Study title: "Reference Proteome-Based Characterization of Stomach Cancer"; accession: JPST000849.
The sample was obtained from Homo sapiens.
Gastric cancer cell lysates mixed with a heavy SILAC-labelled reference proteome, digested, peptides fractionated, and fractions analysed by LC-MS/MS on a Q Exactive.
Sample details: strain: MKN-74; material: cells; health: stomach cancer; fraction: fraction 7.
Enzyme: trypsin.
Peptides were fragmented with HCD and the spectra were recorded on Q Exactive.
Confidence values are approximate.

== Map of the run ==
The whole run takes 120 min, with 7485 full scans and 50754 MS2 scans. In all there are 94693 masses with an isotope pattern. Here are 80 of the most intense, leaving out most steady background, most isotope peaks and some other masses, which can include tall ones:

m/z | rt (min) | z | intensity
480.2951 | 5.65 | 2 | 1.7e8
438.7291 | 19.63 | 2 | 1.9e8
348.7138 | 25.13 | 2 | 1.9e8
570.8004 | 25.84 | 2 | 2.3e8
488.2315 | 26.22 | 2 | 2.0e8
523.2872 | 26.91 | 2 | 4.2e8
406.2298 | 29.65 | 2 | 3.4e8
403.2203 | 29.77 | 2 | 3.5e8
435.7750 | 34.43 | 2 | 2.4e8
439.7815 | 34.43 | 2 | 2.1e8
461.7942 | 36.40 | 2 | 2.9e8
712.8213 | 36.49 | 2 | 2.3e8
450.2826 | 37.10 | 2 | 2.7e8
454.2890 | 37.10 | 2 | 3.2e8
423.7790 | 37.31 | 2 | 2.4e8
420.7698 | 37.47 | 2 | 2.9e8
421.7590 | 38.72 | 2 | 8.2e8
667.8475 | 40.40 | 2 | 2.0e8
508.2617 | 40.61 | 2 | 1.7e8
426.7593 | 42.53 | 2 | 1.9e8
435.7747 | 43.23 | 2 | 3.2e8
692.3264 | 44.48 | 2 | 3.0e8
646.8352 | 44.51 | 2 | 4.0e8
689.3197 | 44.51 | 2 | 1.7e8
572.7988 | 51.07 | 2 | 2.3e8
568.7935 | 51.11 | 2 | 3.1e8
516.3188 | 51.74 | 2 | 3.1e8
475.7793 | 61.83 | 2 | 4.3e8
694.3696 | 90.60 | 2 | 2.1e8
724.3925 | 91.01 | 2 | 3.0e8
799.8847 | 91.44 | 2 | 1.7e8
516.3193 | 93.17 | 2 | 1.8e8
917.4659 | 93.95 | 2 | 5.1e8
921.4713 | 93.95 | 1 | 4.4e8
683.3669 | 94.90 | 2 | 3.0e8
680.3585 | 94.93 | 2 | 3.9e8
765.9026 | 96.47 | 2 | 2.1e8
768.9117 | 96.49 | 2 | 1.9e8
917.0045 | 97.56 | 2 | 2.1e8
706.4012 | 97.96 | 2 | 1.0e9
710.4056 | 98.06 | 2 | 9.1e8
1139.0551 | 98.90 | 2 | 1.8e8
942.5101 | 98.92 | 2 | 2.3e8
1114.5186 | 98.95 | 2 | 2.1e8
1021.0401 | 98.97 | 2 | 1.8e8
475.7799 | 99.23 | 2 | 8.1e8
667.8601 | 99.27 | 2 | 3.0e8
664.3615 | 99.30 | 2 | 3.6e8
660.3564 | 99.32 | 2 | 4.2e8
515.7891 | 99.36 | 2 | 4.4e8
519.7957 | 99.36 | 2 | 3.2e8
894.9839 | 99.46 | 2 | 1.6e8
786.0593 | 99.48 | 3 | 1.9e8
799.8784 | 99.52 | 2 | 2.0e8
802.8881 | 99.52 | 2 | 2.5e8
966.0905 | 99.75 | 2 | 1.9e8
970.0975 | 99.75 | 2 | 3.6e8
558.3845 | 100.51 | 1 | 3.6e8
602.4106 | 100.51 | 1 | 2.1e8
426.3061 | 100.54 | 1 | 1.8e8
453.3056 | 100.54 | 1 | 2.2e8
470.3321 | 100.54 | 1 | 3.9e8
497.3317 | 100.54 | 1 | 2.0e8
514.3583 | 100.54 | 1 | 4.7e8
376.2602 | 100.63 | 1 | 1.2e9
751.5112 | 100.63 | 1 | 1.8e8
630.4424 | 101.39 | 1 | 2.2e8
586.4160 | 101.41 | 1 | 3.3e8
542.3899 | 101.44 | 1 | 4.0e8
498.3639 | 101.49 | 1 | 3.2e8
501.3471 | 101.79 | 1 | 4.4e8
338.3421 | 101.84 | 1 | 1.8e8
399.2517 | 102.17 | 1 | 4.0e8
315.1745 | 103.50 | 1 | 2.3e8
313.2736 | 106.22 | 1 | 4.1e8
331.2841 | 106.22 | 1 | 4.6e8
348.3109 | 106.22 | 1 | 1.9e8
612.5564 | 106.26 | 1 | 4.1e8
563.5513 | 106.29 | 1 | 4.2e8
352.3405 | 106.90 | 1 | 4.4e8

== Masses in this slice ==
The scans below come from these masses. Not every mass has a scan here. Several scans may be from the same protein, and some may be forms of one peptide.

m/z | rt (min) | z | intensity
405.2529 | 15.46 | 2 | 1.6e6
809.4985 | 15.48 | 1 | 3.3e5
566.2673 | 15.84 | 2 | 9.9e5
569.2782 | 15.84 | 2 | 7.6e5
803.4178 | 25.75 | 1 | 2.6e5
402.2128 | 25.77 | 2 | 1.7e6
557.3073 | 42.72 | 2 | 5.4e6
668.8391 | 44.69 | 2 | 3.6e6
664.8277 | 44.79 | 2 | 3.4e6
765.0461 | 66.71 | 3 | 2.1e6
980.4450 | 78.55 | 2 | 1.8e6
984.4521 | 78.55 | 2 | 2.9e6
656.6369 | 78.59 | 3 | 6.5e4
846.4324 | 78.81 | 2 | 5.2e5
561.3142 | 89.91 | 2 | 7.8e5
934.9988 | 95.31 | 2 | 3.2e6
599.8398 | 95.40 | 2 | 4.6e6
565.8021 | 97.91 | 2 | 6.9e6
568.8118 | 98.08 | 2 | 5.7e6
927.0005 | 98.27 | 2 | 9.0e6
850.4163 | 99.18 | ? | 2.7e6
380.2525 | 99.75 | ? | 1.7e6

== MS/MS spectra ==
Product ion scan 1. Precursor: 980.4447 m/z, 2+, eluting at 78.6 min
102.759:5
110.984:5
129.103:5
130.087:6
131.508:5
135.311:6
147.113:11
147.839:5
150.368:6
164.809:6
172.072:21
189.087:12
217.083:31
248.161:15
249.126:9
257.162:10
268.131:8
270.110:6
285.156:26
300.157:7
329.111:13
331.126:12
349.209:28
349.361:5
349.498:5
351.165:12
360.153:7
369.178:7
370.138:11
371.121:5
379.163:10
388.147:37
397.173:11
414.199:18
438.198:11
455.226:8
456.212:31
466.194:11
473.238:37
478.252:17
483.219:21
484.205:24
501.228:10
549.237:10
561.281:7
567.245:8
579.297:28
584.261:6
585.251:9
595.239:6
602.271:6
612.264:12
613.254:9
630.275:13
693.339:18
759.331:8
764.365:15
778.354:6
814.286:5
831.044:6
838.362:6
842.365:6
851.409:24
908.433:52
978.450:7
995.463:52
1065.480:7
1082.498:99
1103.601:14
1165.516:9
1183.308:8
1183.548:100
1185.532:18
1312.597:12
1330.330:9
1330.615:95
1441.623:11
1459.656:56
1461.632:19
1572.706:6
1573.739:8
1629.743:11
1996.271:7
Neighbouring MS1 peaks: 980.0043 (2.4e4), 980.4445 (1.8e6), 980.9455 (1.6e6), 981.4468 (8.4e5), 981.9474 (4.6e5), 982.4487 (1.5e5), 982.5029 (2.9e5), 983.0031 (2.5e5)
Annotation: 147.113 y1, 248.161 y2, 349.209 y3, 478.252 y4, 579.297 y5, 693.339 y6, 851.409 y8, 908.433 y9, 995.463 y10, 1082.498 y11, 1183.548 y12, 1330.615 y13, 1459.656 y14, 217.083 b2, 331.126 b3, 388.147 b4, 501.228 b5, 630.275 b6, 129.103 y1-H2O, 130.087 y1-NH3, 1065.480 y11-NH3, 1312.597 y13-H2O, 778.354 y15-NH3++, 370.138 b4-H2O, 371.121 b4-NH3, 483.219 b5-H2O, 484.205 b5-NH3, 612.264 b6-H2O, 613.254 b6-NH3, 759.331 b7-H2O, 189.087 a2, 360.153 a4, 473.238 a5, 172.072 int NG, 249.126 int FT, 285.156 int NGL, 300.157 int GLE, 414.199 int ENGL
Peptide matches:
1) SENGLEFTSSGSANTETTK, confident, 99%
Source protein: Non-selective voltage-gated ion channel VDAC1 (VDAC1, P21796)

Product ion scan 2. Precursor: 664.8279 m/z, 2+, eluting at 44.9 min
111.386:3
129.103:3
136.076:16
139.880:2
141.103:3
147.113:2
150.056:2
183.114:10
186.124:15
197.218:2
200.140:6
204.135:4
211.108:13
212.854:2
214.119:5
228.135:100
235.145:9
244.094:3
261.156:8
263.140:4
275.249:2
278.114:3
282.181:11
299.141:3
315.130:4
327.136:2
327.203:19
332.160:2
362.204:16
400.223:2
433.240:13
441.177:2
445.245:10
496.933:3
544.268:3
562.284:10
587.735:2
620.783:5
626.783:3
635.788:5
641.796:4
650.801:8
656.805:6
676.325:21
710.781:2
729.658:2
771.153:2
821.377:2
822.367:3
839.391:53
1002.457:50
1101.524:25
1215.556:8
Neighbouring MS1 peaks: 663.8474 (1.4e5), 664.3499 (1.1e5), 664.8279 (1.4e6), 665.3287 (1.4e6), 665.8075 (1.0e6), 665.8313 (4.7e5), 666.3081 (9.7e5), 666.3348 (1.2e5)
Annotation: 147.113 y1, 204.135 y2, 261.156 y3, 362.204 y4, 433.240 y5, 562.284 y6, 676.325 y7, 839.391 y8, 1002.457 y9, 1101.524 y10, 1215.556 y11, 228.135 b2, 327.203 b3, 129.103 y1-H2O, 186.124 y2-H2O, 544.268 y6-H2O, 821.377 y8-H2O, 822.367 y8-NH3, 211.108 b2-NH3, 200.140 a2, 214.119 int NV, 235.145 int VY-CO, 244.094 int NE, 263.140 int VY, 278.114 int YN, 299.141 int YY-CO, 315.130 int NEA, 327.136 int YY, 441.177 int YYN, 136.076 immonium Y
Peptide matches:
1) INVYYNEATGGK, confident, 99%
Source protein: Tubulin beta-4B chain (TUBB4B, P68371)

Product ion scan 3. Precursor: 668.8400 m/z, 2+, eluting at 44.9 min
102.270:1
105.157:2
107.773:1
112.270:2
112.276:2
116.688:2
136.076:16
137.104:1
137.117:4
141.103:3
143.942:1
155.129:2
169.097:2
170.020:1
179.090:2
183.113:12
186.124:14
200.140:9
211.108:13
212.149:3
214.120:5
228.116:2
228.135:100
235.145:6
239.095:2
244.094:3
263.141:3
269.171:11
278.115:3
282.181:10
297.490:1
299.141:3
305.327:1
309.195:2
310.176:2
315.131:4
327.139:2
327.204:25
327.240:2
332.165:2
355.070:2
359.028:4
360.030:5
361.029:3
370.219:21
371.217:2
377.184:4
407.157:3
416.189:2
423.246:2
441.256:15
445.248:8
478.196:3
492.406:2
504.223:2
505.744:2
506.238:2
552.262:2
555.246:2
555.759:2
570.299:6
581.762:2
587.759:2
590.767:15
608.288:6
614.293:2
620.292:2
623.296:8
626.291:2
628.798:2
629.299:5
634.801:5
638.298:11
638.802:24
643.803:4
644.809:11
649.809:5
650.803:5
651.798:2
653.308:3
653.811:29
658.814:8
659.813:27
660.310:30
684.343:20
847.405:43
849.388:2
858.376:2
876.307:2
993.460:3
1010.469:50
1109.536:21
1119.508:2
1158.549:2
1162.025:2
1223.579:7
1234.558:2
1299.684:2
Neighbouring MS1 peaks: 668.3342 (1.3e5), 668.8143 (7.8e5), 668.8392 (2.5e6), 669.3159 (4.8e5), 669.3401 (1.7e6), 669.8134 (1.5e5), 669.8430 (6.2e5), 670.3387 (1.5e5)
Relative to scan 2, this peptide measures about 8.02 Da heavier. Recurring here: that scan's b2 and b3. Moved by the same mass: scan 2's y4 to 370.219, y5 to 441.256, y6 to 570.299, y7 to 684.343, y8 to 847.405.
Annotation: 155.129 y1, 212.149 y2, 269.171 y3, 370.219 y4, 441.256 y5, 570.299 y6, 684.343 y7, 847.405 y8, 1010.469 y9, 1109.536 y10, 1223.579 y11, 228.135 b2, 327.204 b3, 137.117 y1-H2O, 423.246 y5-H2O, 211.108 b2-NH3, 309.195 b3-H2O, 310.176 b3-NH3, 200.140 a2, 186.124 int NV-CO, 214.120 int NV, 235.145 int VY-CO, 244.094 int NE, 263.141 int VY, 278.115 int YN, 315.131 int NEA, 377.184 int NVY, 407.157 int YNE, 478.196 int YNEA, 136.076 immonium Y
Peptide matches:
1) INVYYNEATGGK(+8), fairly confident, 90%
Source protein: Tubulin beta-4B chain (TUBB4B, P68371)

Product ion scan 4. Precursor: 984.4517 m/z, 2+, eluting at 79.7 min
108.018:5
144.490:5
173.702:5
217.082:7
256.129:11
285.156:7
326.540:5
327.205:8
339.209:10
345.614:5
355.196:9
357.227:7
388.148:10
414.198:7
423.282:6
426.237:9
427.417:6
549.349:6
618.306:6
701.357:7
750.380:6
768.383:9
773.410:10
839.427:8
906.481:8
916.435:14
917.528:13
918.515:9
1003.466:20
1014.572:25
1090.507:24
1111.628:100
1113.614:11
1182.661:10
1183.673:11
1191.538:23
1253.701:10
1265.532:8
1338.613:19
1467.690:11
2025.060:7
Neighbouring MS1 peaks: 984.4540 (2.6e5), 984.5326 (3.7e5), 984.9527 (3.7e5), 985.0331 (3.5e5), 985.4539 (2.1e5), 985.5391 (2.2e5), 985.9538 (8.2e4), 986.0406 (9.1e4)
Against scan 1, this peptide measures about 8.01 Da heavier. Recurring here: that scan's b2 and b4. Shifted by that mass: scan 1's y3 to 357.227, y6 to 701.357, y9 to 916.435, y10 to 1003.466, y11 to 1090.507.
Annotation: 357.227 y3, 701.357 y6, 916.435 y9, 1003.466 y10, 1090.507 y11, 1191.538 y12, 1338.613 y13, 1467.690 y14, 217.082 b2, 388.148 b4, 339.209 y3-H2O, 285.156 int NGL, 414.198 int ENGL
Peptide matches:
1) SENGLEFTSSGSANTETTK(+8), confident, 99%
Source protein: Non-selective voltage-gated ion channel VDAC1 (VDAC1, P21796)

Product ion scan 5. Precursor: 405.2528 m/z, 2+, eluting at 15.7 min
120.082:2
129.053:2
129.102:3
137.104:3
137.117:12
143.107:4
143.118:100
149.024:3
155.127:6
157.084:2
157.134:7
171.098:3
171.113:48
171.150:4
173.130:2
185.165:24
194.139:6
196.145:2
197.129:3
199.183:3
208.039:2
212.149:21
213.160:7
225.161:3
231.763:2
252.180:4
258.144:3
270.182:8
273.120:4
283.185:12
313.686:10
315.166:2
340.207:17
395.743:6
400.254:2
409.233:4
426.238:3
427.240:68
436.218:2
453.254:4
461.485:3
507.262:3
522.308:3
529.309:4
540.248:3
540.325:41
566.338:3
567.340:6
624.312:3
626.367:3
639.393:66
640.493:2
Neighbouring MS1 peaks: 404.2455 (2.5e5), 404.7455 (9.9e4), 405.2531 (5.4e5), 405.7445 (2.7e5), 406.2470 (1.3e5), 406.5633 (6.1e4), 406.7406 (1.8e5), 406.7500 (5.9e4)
Annotation: 155.127 y1, 212.149 y2, 283.185 y3, 340.207 y4, 427.240 y5, 540.325 y6, 639.393 y7, 171.113 b2, 270.182 b3, 137.117 y1-H2O, 194.139 y2-H2O, 409.233 y5-H2O, 522.308 y6-H2O, 143.118 a2, 185.165 int VI-CO, 213.160 int VI, 258.144 int ISG, 273.120 int SGAG
Peptide matches:
1) AVVISGAGK(+8), confident, 99%
Source protein: Delta(3,5)-Delta(2,4)-dienoyl-CoA isomerase, mitochondrial (ECH1, Q13011)

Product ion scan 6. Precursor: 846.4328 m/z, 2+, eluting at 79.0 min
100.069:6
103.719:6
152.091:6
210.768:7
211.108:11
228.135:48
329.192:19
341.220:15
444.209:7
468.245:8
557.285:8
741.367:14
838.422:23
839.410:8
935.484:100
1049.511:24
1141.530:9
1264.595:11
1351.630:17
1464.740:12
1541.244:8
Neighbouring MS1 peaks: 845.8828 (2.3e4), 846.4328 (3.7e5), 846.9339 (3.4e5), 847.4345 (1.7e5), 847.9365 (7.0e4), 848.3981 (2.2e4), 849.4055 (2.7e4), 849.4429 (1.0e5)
Annotation: 329.192 y3, 557.285 y5, 741.367 y7, 838.422 y8, 935.484 y9, 468.245 y9++, 1049.511 y10, 1264.595 y12, 1351.630 y13, 1464.740 y14, 228.135 b2, 341.220 b3, 211.108 b2-NH3
Peptide matches:
1) VQISSQNPPPSPMPGR, confident, 99%
Source protein: Protein TANC1 (TANC1, Q9C0D5)

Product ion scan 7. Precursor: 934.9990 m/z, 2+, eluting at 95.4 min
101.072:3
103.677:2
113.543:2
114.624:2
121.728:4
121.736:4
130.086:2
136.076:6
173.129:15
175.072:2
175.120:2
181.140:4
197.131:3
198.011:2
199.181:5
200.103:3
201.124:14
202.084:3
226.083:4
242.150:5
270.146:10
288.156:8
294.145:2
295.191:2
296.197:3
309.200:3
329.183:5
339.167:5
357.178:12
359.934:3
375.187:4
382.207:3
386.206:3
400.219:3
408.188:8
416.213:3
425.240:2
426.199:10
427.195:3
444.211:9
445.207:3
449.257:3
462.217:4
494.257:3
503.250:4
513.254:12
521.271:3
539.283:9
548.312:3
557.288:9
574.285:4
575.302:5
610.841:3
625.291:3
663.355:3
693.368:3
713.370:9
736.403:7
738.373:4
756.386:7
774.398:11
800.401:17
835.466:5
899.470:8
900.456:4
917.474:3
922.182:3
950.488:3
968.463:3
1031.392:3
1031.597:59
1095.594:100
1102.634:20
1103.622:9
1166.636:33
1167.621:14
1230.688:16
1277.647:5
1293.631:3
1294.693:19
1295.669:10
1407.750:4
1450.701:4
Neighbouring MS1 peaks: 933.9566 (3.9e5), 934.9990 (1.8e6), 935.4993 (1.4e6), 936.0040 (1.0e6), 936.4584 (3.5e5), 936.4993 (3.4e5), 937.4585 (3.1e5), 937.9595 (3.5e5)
Annotation: 181.140 y1, 309.200 y2, 513.254 y4, 713.370 y6, 800.401 y7, 899.470 y8, 1095.594 y10, 1166.636 y11, 1294.693 y12, 201.124 b2, 288.156 b3, 375.187 b4, 462.217 b5, 575.302 b6, 774.398 b8, 449.257 y4-CH4SO, 736.403 y7-CH4SO, 1031.597 y10-CH4SO, 1102.634 y11-CH4SO, 1230.688 y12-CH4SO, 1277.647 y12-NH3, 270.146 b3-H2O, 357.178 b4-H2O, 444.211 b5-H2O, 557.288 b6-H2O, 756.386 b8-H2O, 173.129 a2, 175.072 int SS, 200.103 int QA, 242.150 int LQ, 296.197 int PVV, 329.183 int SLQ, 400.219 int SLQA, 416.213 int SSLQ, 101.072 immonium Q
Peptide matches:
1) SLSSSLQAPVVSTVGM(ox)QR(+6), confident, 99%
Source protein: Keratin, type I cytoskeletal 20 (KRT20, P35900) (or a close relative)

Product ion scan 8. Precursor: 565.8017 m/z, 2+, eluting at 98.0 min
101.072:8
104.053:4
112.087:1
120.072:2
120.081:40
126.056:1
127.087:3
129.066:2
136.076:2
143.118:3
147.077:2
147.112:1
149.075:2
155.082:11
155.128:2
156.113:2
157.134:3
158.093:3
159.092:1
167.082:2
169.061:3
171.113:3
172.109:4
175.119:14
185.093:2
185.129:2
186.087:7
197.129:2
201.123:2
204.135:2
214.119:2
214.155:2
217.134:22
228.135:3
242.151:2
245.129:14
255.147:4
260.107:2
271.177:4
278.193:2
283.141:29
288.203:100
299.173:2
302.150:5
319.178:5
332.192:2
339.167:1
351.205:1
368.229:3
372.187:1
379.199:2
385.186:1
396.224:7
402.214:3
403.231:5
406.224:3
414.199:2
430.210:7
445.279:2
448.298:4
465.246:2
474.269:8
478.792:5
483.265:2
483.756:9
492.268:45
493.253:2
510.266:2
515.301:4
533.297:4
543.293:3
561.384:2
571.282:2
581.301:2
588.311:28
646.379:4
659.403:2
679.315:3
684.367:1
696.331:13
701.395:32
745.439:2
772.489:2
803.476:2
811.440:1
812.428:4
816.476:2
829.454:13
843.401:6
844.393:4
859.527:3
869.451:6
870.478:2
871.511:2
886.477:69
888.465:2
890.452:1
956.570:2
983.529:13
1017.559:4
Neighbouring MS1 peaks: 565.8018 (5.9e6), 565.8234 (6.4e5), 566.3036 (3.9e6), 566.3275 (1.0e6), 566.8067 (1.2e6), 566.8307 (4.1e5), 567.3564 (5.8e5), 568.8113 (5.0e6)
Annotation: 175.119 y1, 288.203 y2, 403.231 y3, 474.269 y4, 588.311 y5, 701.395 y6, 351.205 y6++, 829.454 y7, 886.477 y8, 983.529 y9, 492.268 y9++, 245.129 b2, 302.150 b3, 430.210 b4, 543.293 b5, 843.401 b8, 158.093 y1-NH3, 271.177 y2-NH3, 571.282 y5-NH3, 684.367 y6-NH3, 811.440 y7-H2O, 812.428 y7-NH3, 406.224 y7-H2O++, 869.451 y8-NH3, 483.265 y9-H2O++, 483.756 y9-NH3++, 217.134 a2, 402.214 a4, 515.301 a5, 127.087 int PG-CO, 155.082 int PG, 186.087 int GQ, 214.155 int QL-CO, 228.135 int LN, 242.151 int QL, 283.141 int PGQ, 299.173 int GQL, 396.224 int PGQL, 414.199 int LNAD, 510.266 int PGQLN, 101.072 immonium Q, 112.087 immonium R-NH3, 120.081 immonium F
Peptide matches:
1) FPGQLNADLR, confident, 99%
Source protein: Tubulin beta-4B chain (TUBB4B, P68371) (or a close relative)

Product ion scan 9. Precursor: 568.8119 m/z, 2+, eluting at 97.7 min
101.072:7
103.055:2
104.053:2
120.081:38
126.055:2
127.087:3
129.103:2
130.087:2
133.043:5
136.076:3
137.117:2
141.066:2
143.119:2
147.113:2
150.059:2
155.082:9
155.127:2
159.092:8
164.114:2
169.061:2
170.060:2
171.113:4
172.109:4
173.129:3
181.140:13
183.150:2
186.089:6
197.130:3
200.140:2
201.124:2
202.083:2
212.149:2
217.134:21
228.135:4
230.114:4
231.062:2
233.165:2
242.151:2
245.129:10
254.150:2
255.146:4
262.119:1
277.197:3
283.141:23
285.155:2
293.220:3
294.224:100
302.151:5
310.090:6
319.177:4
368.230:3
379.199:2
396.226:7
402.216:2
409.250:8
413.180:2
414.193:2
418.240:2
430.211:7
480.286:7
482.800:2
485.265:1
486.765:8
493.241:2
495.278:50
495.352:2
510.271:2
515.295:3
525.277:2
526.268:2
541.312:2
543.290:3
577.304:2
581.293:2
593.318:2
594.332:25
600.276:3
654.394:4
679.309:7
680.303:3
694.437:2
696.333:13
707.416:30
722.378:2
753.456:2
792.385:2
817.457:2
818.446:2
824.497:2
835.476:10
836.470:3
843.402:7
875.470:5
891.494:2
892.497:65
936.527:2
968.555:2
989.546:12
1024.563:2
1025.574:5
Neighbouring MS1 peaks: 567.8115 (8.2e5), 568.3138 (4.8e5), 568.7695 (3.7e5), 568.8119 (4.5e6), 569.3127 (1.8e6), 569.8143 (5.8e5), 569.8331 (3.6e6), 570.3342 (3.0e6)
Compared with scan 8, the neutral mass is about 6.02 Da heavier. Shared peaks include scan 8's b2, b3, b4, b5 and b8. Moved by the same mass: that scan's y1 to 181.140, y2 to 294.224, y3 to 409.250, y4 to 480.286, y5 to 594.332.
Annotation: 181.140 y1, 294.224 y2, 409.250 y3, 480.286 y4, 594.332 y5, 707.416 y6, 835.476 y7, 418.240 y7++, 892.497 y8, 989.546 y9, 495.278 y9++, 245.129 b2, 302.151 b3, 430.211 b4, 543.290 b5, 843.402 b8, 164.114 y1-NH3, 277.197 y2-NH3, 577.304 y5-NH3, 817.457 y7-H2O, 818.446 y7-NH3, 875.470 y8-NH3, 486.765 y9-NH3++, 413.180 b4-NH3, 526.268 b5-NH3, 217.134 a2, 402.216 a4, 127.087 int PG-CO, 155.082 int PG, 186.089 int GQ, 200.140 int LN-CO, 228.135 int LN, 242.151 int QL, 283.141 int PGQ, 396.226 int PGQL, 510.271 int PGQLN, 101.072 immonium Q, 120.081 immonium F
Peptide matches:
1) FPGQLNADLR(+6), confident, 99%
Source protein: Tubulin beta-4B chain (TUBB4B, P68371) (or a close relative)

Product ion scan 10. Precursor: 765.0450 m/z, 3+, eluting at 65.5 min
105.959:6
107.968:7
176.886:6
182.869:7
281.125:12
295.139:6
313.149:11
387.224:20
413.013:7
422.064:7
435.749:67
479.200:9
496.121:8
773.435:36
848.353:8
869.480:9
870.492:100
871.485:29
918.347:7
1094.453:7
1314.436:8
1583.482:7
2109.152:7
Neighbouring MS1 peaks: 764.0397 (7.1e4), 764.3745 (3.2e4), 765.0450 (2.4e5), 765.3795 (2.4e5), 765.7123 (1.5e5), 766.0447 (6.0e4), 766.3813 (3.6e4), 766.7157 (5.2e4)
Annotation: none
Peptide matches: no reliable match

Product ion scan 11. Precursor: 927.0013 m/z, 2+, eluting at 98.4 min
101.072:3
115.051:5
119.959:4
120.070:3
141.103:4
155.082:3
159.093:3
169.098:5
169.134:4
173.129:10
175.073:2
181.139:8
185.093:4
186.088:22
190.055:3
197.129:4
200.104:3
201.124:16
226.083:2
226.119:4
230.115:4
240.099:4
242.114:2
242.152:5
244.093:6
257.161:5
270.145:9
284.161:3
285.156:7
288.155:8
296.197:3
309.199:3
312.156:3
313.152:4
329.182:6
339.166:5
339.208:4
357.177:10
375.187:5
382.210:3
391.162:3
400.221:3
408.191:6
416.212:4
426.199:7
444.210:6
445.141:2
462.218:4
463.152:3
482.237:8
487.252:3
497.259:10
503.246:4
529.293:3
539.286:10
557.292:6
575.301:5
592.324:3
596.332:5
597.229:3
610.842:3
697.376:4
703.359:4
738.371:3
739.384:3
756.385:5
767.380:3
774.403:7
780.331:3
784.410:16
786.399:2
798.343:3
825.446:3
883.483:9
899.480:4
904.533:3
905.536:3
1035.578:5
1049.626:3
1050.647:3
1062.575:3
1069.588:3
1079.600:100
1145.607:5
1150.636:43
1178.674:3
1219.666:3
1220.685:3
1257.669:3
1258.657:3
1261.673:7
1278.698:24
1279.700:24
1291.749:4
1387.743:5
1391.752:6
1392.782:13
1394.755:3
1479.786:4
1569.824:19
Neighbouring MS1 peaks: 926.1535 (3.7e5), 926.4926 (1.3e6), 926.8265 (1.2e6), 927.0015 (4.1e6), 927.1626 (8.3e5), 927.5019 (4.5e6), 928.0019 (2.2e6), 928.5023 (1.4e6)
Against scan 7, this peptide measures about 16.00 Da lighter. Recurring here: that scan's b2, b3, b4, b5, b6, b8, y1 and y2. Shifted by that mass: that scan's y4 to 497.259, y6 to 697.376, y7 to 784.410, y8 to 883.483, y10 to 1079.600.
Annotation: 181.139 y1, 309.199 y2, 497.259 y4, 596.332 y5, 697.376 y6, 784.410 y7, 883.483 y8, 1079.600 y10, 1150.636 y11, 1278.698 y12, 201.124 b2, 288.155 b3, 375.187 b4, 462.218 b5, 575.301 b6, 703.359 b7, 774.403 b8, 1069.588 b11, 1257.669 b13, 767.380 y7-NH3, 1062.575 y10-NH3, 1261.673 y12-NH3, 270.145 b3-H2O, 357.177 b4-H2O, 444.210 b5-H2O, 557.292 b6-H2O, 756.385 b8-H2O, 173.129 a2, 141.103 int AP-CO, 169.098 int AP, 169.134 int PV-CO, 175.073 int SS, 197.129 int PV, 200.104 int QA, 242.152 int LQ, 296.197 int PVV, 329.182 int SLQ, 400.221 int SLQA, 416.212 int SSLQ, 101.072 immonium Q, 1279.700 y12 isotope
Peptide matches:
1) SLSSSLQAPVVSTVGMQR(+6), confident, 99%
Source protein: Keratin, type I cytoskeletal 20 (KRT20, P35900) (or a close relative)

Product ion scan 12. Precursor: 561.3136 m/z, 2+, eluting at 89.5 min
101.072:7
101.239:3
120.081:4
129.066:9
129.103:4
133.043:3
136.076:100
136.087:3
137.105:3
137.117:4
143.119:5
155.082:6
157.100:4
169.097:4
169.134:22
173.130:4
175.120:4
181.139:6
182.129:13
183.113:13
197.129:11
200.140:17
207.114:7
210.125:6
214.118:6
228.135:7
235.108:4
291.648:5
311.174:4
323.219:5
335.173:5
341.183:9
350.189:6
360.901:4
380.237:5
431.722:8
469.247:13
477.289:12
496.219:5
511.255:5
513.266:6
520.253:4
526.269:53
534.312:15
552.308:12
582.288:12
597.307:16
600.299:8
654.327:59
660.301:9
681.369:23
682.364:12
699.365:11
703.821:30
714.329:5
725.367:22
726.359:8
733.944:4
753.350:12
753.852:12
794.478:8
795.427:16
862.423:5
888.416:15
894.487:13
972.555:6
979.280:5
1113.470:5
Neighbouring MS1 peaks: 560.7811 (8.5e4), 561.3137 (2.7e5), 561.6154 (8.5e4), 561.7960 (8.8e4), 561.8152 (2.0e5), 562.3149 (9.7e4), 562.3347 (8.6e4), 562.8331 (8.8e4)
Annotation: 323.219 y3, 380.237 y4, 477.289 y5, 534.312 y6, 681.369 y7, 795.427 y8, 894.487 y9, 228.135 b2, 137.117 y1-H2O, 210.125 b2-H2O, 725.367 b7-NH3, 101.072 a1, 200.140 a2, 552.308 p-H2O++, 120.081 immonium F
Peptide matches:
1) QVVNFGPGPAK(+8), confident, 99%
Source protein: Phosphoserine aminotransferase (PSAT1, Q9Y617)

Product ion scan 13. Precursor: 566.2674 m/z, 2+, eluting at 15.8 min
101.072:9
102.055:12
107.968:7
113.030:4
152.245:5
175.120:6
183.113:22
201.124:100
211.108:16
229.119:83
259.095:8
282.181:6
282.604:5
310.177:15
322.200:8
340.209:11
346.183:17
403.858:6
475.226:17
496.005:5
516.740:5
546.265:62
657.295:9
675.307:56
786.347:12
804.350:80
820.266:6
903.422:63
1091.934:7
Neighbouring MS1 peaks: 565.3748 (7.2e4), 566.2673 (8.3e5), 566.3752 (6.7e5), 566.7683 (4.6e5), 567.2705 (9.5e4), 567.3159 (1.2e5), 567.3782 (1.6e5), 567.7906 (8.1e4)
Annotation: 175.120 y1, 346.183 y3, 475.226 y4, 546.265 y5, 675.307 y6, 804.350 y7, 903.422 y8, 229.119 b2, 786.347 b7, 657.295 y6-H2O, 211.108 b2-H2O, 310.177 b3-H2O, 102.055 a1, 201.124 a2, 259.095 int EE
Peptide matches:
1) EVVEEAENGR, confident, 99%
Source protein: Prothymosin alpha (PTMA, P06454)

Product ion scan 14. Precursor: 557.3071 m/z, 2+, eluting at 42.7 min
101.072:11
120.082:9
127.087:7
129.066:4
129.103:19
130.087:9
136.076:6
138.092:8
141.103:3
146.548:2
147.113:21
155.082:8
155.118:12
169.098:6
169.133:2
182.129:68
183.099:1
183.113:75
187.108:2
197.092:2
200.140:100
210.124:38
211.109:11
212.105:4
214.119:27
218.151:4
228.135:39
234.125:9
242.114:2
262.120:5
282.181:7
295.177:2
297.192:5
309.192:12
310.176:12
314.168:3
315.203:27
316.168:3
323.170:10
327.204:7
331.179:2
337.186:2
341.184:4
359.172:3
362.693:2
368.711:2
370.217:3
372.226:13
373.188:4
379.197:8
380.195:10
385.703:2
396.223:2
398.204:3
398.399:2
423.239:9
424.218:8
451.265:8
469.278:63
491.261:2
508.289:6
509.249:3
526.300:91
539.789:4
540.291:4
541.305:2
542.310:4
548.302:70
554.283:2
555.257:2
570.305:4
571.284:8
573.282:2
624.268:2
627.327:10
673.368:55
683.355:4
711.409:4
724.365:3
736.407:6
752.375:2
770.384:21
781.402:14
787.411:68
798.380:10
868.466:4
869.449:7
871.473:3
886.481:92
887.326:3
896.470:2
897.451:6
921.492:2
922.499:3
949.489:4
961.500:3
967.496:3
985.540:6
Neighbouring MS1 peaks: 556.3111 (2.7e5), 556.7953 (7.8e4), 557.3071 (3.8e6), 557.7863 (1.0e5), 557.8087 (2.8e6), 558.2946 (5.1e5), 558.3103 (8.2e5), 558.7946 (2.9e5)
Relative to scan 12, the neutral mass is about 8.01 Da lighter. Shared peaks include that scan's b2. Shifted by that mass: that scan's y3 to 315.203, y4 to 372.226, y5 to 469.278, y6 to 526.300, y7 to 673.368.
Annotation: 147.113 y1, 218.151 y2, 315.203 y3, 372.226 y4, 469.278 y5, 526.300 y6, 673.368 y7, 337.186 y7++, 787.411 y8, 886.481 y9, 985.540 y10, 228.135 b2, 327.204 b3, 896.470 b9, 967.496 b10, 129.103 y1-H2O, 130.087 y1-NH3, 297.192 y3-H2O, 770.384 y8-NH3, 869.449 y9-NH3, 210.124 b2-H2O, 211.109 b2-NH3, 309.192 b3-H2O, 310.176 b3-NH3, 423.239 b4-H2O, 424.218 b4-NH3, 570.305 b5-H2O, 571.284 b5-NH3, 627.327 b6-H2O, 781.402 b8-H2O, 949.489 b10-H2O, 101.072 a1, 200.140 a2, 868.466 a9, 548.302 p-H2O++, 127.087 int GP-CO, 141.103 int PA-CO, 155.082 int GP, 169.098 int PA, 212.105 int GPG, 214.119 int VN, 234.125 int NF-CO, 262.120 int NF, 323.170 int PGPA, 359.172 int FGPG, 120.082 immonium F
Peptide matches:
1) QVVNFGPGPAK, confident, 99%
Source protein: Phosphoserine aminotransferase (PSAT1, Q9Y617)

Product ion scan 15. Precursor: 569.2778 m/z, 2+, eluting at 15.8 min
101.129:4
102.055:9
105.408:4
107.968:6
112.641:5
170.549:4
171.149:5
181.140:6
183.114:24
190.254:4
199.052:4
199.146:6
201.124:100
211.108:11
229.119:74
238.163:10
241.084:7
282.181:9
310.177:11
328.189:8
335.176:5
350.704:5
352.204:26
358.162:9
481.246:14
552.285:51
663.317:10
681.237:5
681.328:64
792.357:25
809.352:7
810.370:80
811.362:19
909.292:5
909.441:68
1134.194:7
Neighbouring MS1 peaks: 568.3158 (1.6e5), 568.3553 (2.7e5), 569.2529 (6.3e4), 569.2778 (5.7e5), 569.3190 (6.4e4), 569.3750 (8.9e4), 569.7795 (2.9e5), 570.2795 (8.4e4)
Compared with scan 13, this peptide measures about 6.02 Da heavier. Recurring here: that scan's b2. Shifted by that mass: that scan's y1 to 181.140, y3 to 352.204, y4 to 481.246, y5 to 552.285, y6 to 681.328.
Annotation: 181.140 y1, 238.163 y2, 352.204 y3, 481.246 y4, 552.285 y5, 681.328 y6, 810.370 y7, 909.441 y8, 229.119 b2, 328.189 b3, 335.176 y3-NH3, 663.317 y6-H2O, 792.357 y7-H2O, 211.108 b2-H2O, 310.177 b3-H2O, 102.055 a1, 201.124 a2, 171.149 int VV-CO, 199.146 int VV, 358.162 int VEE
Peptide matches:
1) EVVEEAENGR(+6), confident, 99%
Source protein: Prothymosin alpha (PTMA, P06454)

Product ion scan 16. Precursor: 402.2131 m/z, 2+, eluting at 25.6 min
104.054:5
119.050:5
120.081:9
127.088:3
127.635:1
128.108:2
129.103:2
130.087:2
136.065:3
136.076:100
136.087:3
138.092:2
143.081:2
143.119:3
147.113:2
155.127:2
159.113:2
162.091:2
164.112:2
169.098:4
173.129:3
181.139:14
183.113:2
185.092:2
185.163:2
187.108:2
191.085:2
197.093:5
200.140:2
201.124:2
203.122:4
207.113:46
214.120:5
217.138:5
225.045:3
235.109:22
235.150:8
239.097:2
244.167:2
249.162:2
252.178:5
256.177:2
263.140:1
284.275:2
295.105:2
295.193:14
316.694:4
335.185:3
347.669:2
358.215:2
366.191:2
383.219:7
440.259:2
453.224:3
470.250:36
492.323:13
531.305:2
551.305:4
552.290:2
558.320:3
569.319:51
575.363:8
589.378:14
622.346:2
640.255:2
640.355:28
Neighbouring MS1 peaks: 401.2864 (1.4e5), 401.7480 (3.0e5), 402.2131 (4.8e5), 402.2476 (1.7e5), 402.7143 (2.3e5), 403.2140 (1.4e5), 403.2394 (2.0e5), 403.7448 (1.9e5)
Annotation: 181.139 y1, 252.178 y2, 383.219 y3, 470.250 y4, 569.319 y5, 640.355 y6, 235.109 b2, 164.112 y1-NH3, 235.150 y2-NH3, 366.191 y3-NH3, 453.224 y4-NH3, 551.305 y5-H2O, 552.290 y5-NH3, 622.346 y6-H2O, 207.113 a2, 159.113 int VS-CO, 169.098 int VS-H2O, 187.108 int VS, 104.054 immonium M, 136.076 immonium Y
Peptide matches:
1) YAVSMAR(+6), confident, 99%
Source protein: Plastin-3 (PLS3, P13797)

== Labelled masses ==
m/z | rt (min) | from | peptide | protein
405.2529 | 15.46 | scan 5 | AVVISGAGK(+8) | ECH1
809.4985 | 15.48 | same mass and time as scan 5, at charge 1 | AVVISGAGK(+8) | ECH1
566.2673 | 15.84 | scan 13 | EVVEEAENGR | PTMA
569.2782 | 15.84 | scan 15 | EVVEEAENGR(+6) | PTMA
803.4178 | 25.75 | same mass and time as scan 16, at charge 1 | YAVSMAR(+6) | PLS3
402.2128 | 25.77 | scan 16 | YAVSMAR(+6) | PLS3
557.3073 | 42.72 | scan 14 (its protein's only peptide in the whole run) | QVVNFGPGPAK | PSAT1 (rests on one peptide)
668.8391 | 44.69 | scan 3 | INVYYNEATGGK(+8) | TUBB4B
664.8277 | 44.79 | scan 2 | INVYYNEATGGK | TUBB4B
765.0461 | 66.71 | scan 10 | unknown | -
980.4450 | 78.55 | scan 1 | SENGLEFTSSGSANTETTK | VDAC1
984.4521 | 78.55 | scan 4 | SENGLEFTSSGSANTETTK(+8) | VDAC1
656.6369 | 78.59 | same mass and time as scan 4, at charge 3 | SENGLEFTSSGSANTETTK(+8) | VDAC1
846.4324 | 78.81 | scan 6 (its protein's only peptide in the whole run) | VQISSQNPPPSPMPGR | TANC1 (rests on one peptide)
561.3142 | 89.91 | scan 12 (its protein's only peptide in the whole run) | QVVNFGPGPAK(+8) | PSAT1 (rests on one peptide)
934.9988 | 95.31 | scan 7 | SLSSSLQAPVVSTVGM(ox)QR(+6) | KRT20 (or a close relative)
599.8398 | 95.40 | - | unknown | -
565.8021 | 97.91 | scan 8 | FPGQLNADLR | TUBB4B (or a close relative)
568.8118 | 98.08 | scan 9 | FPGQLNADLR(+6) | TUBB4B (or a close relative)
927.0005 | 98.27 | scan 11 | SLSSSLQAPVVSTVGMQR(+6) | KRT20 (or a close relative)
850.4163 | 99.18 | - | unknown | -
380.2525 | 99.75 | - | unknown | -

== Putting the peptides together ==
- Scans 2, 3, 8 and 9: 2 peptides of Tubulin beta-4B chain (TUBB4B, P68371). These scans cover residues 47-58 and 242-251 of its 445 residues. 1 of the peptides could also come from a close relative.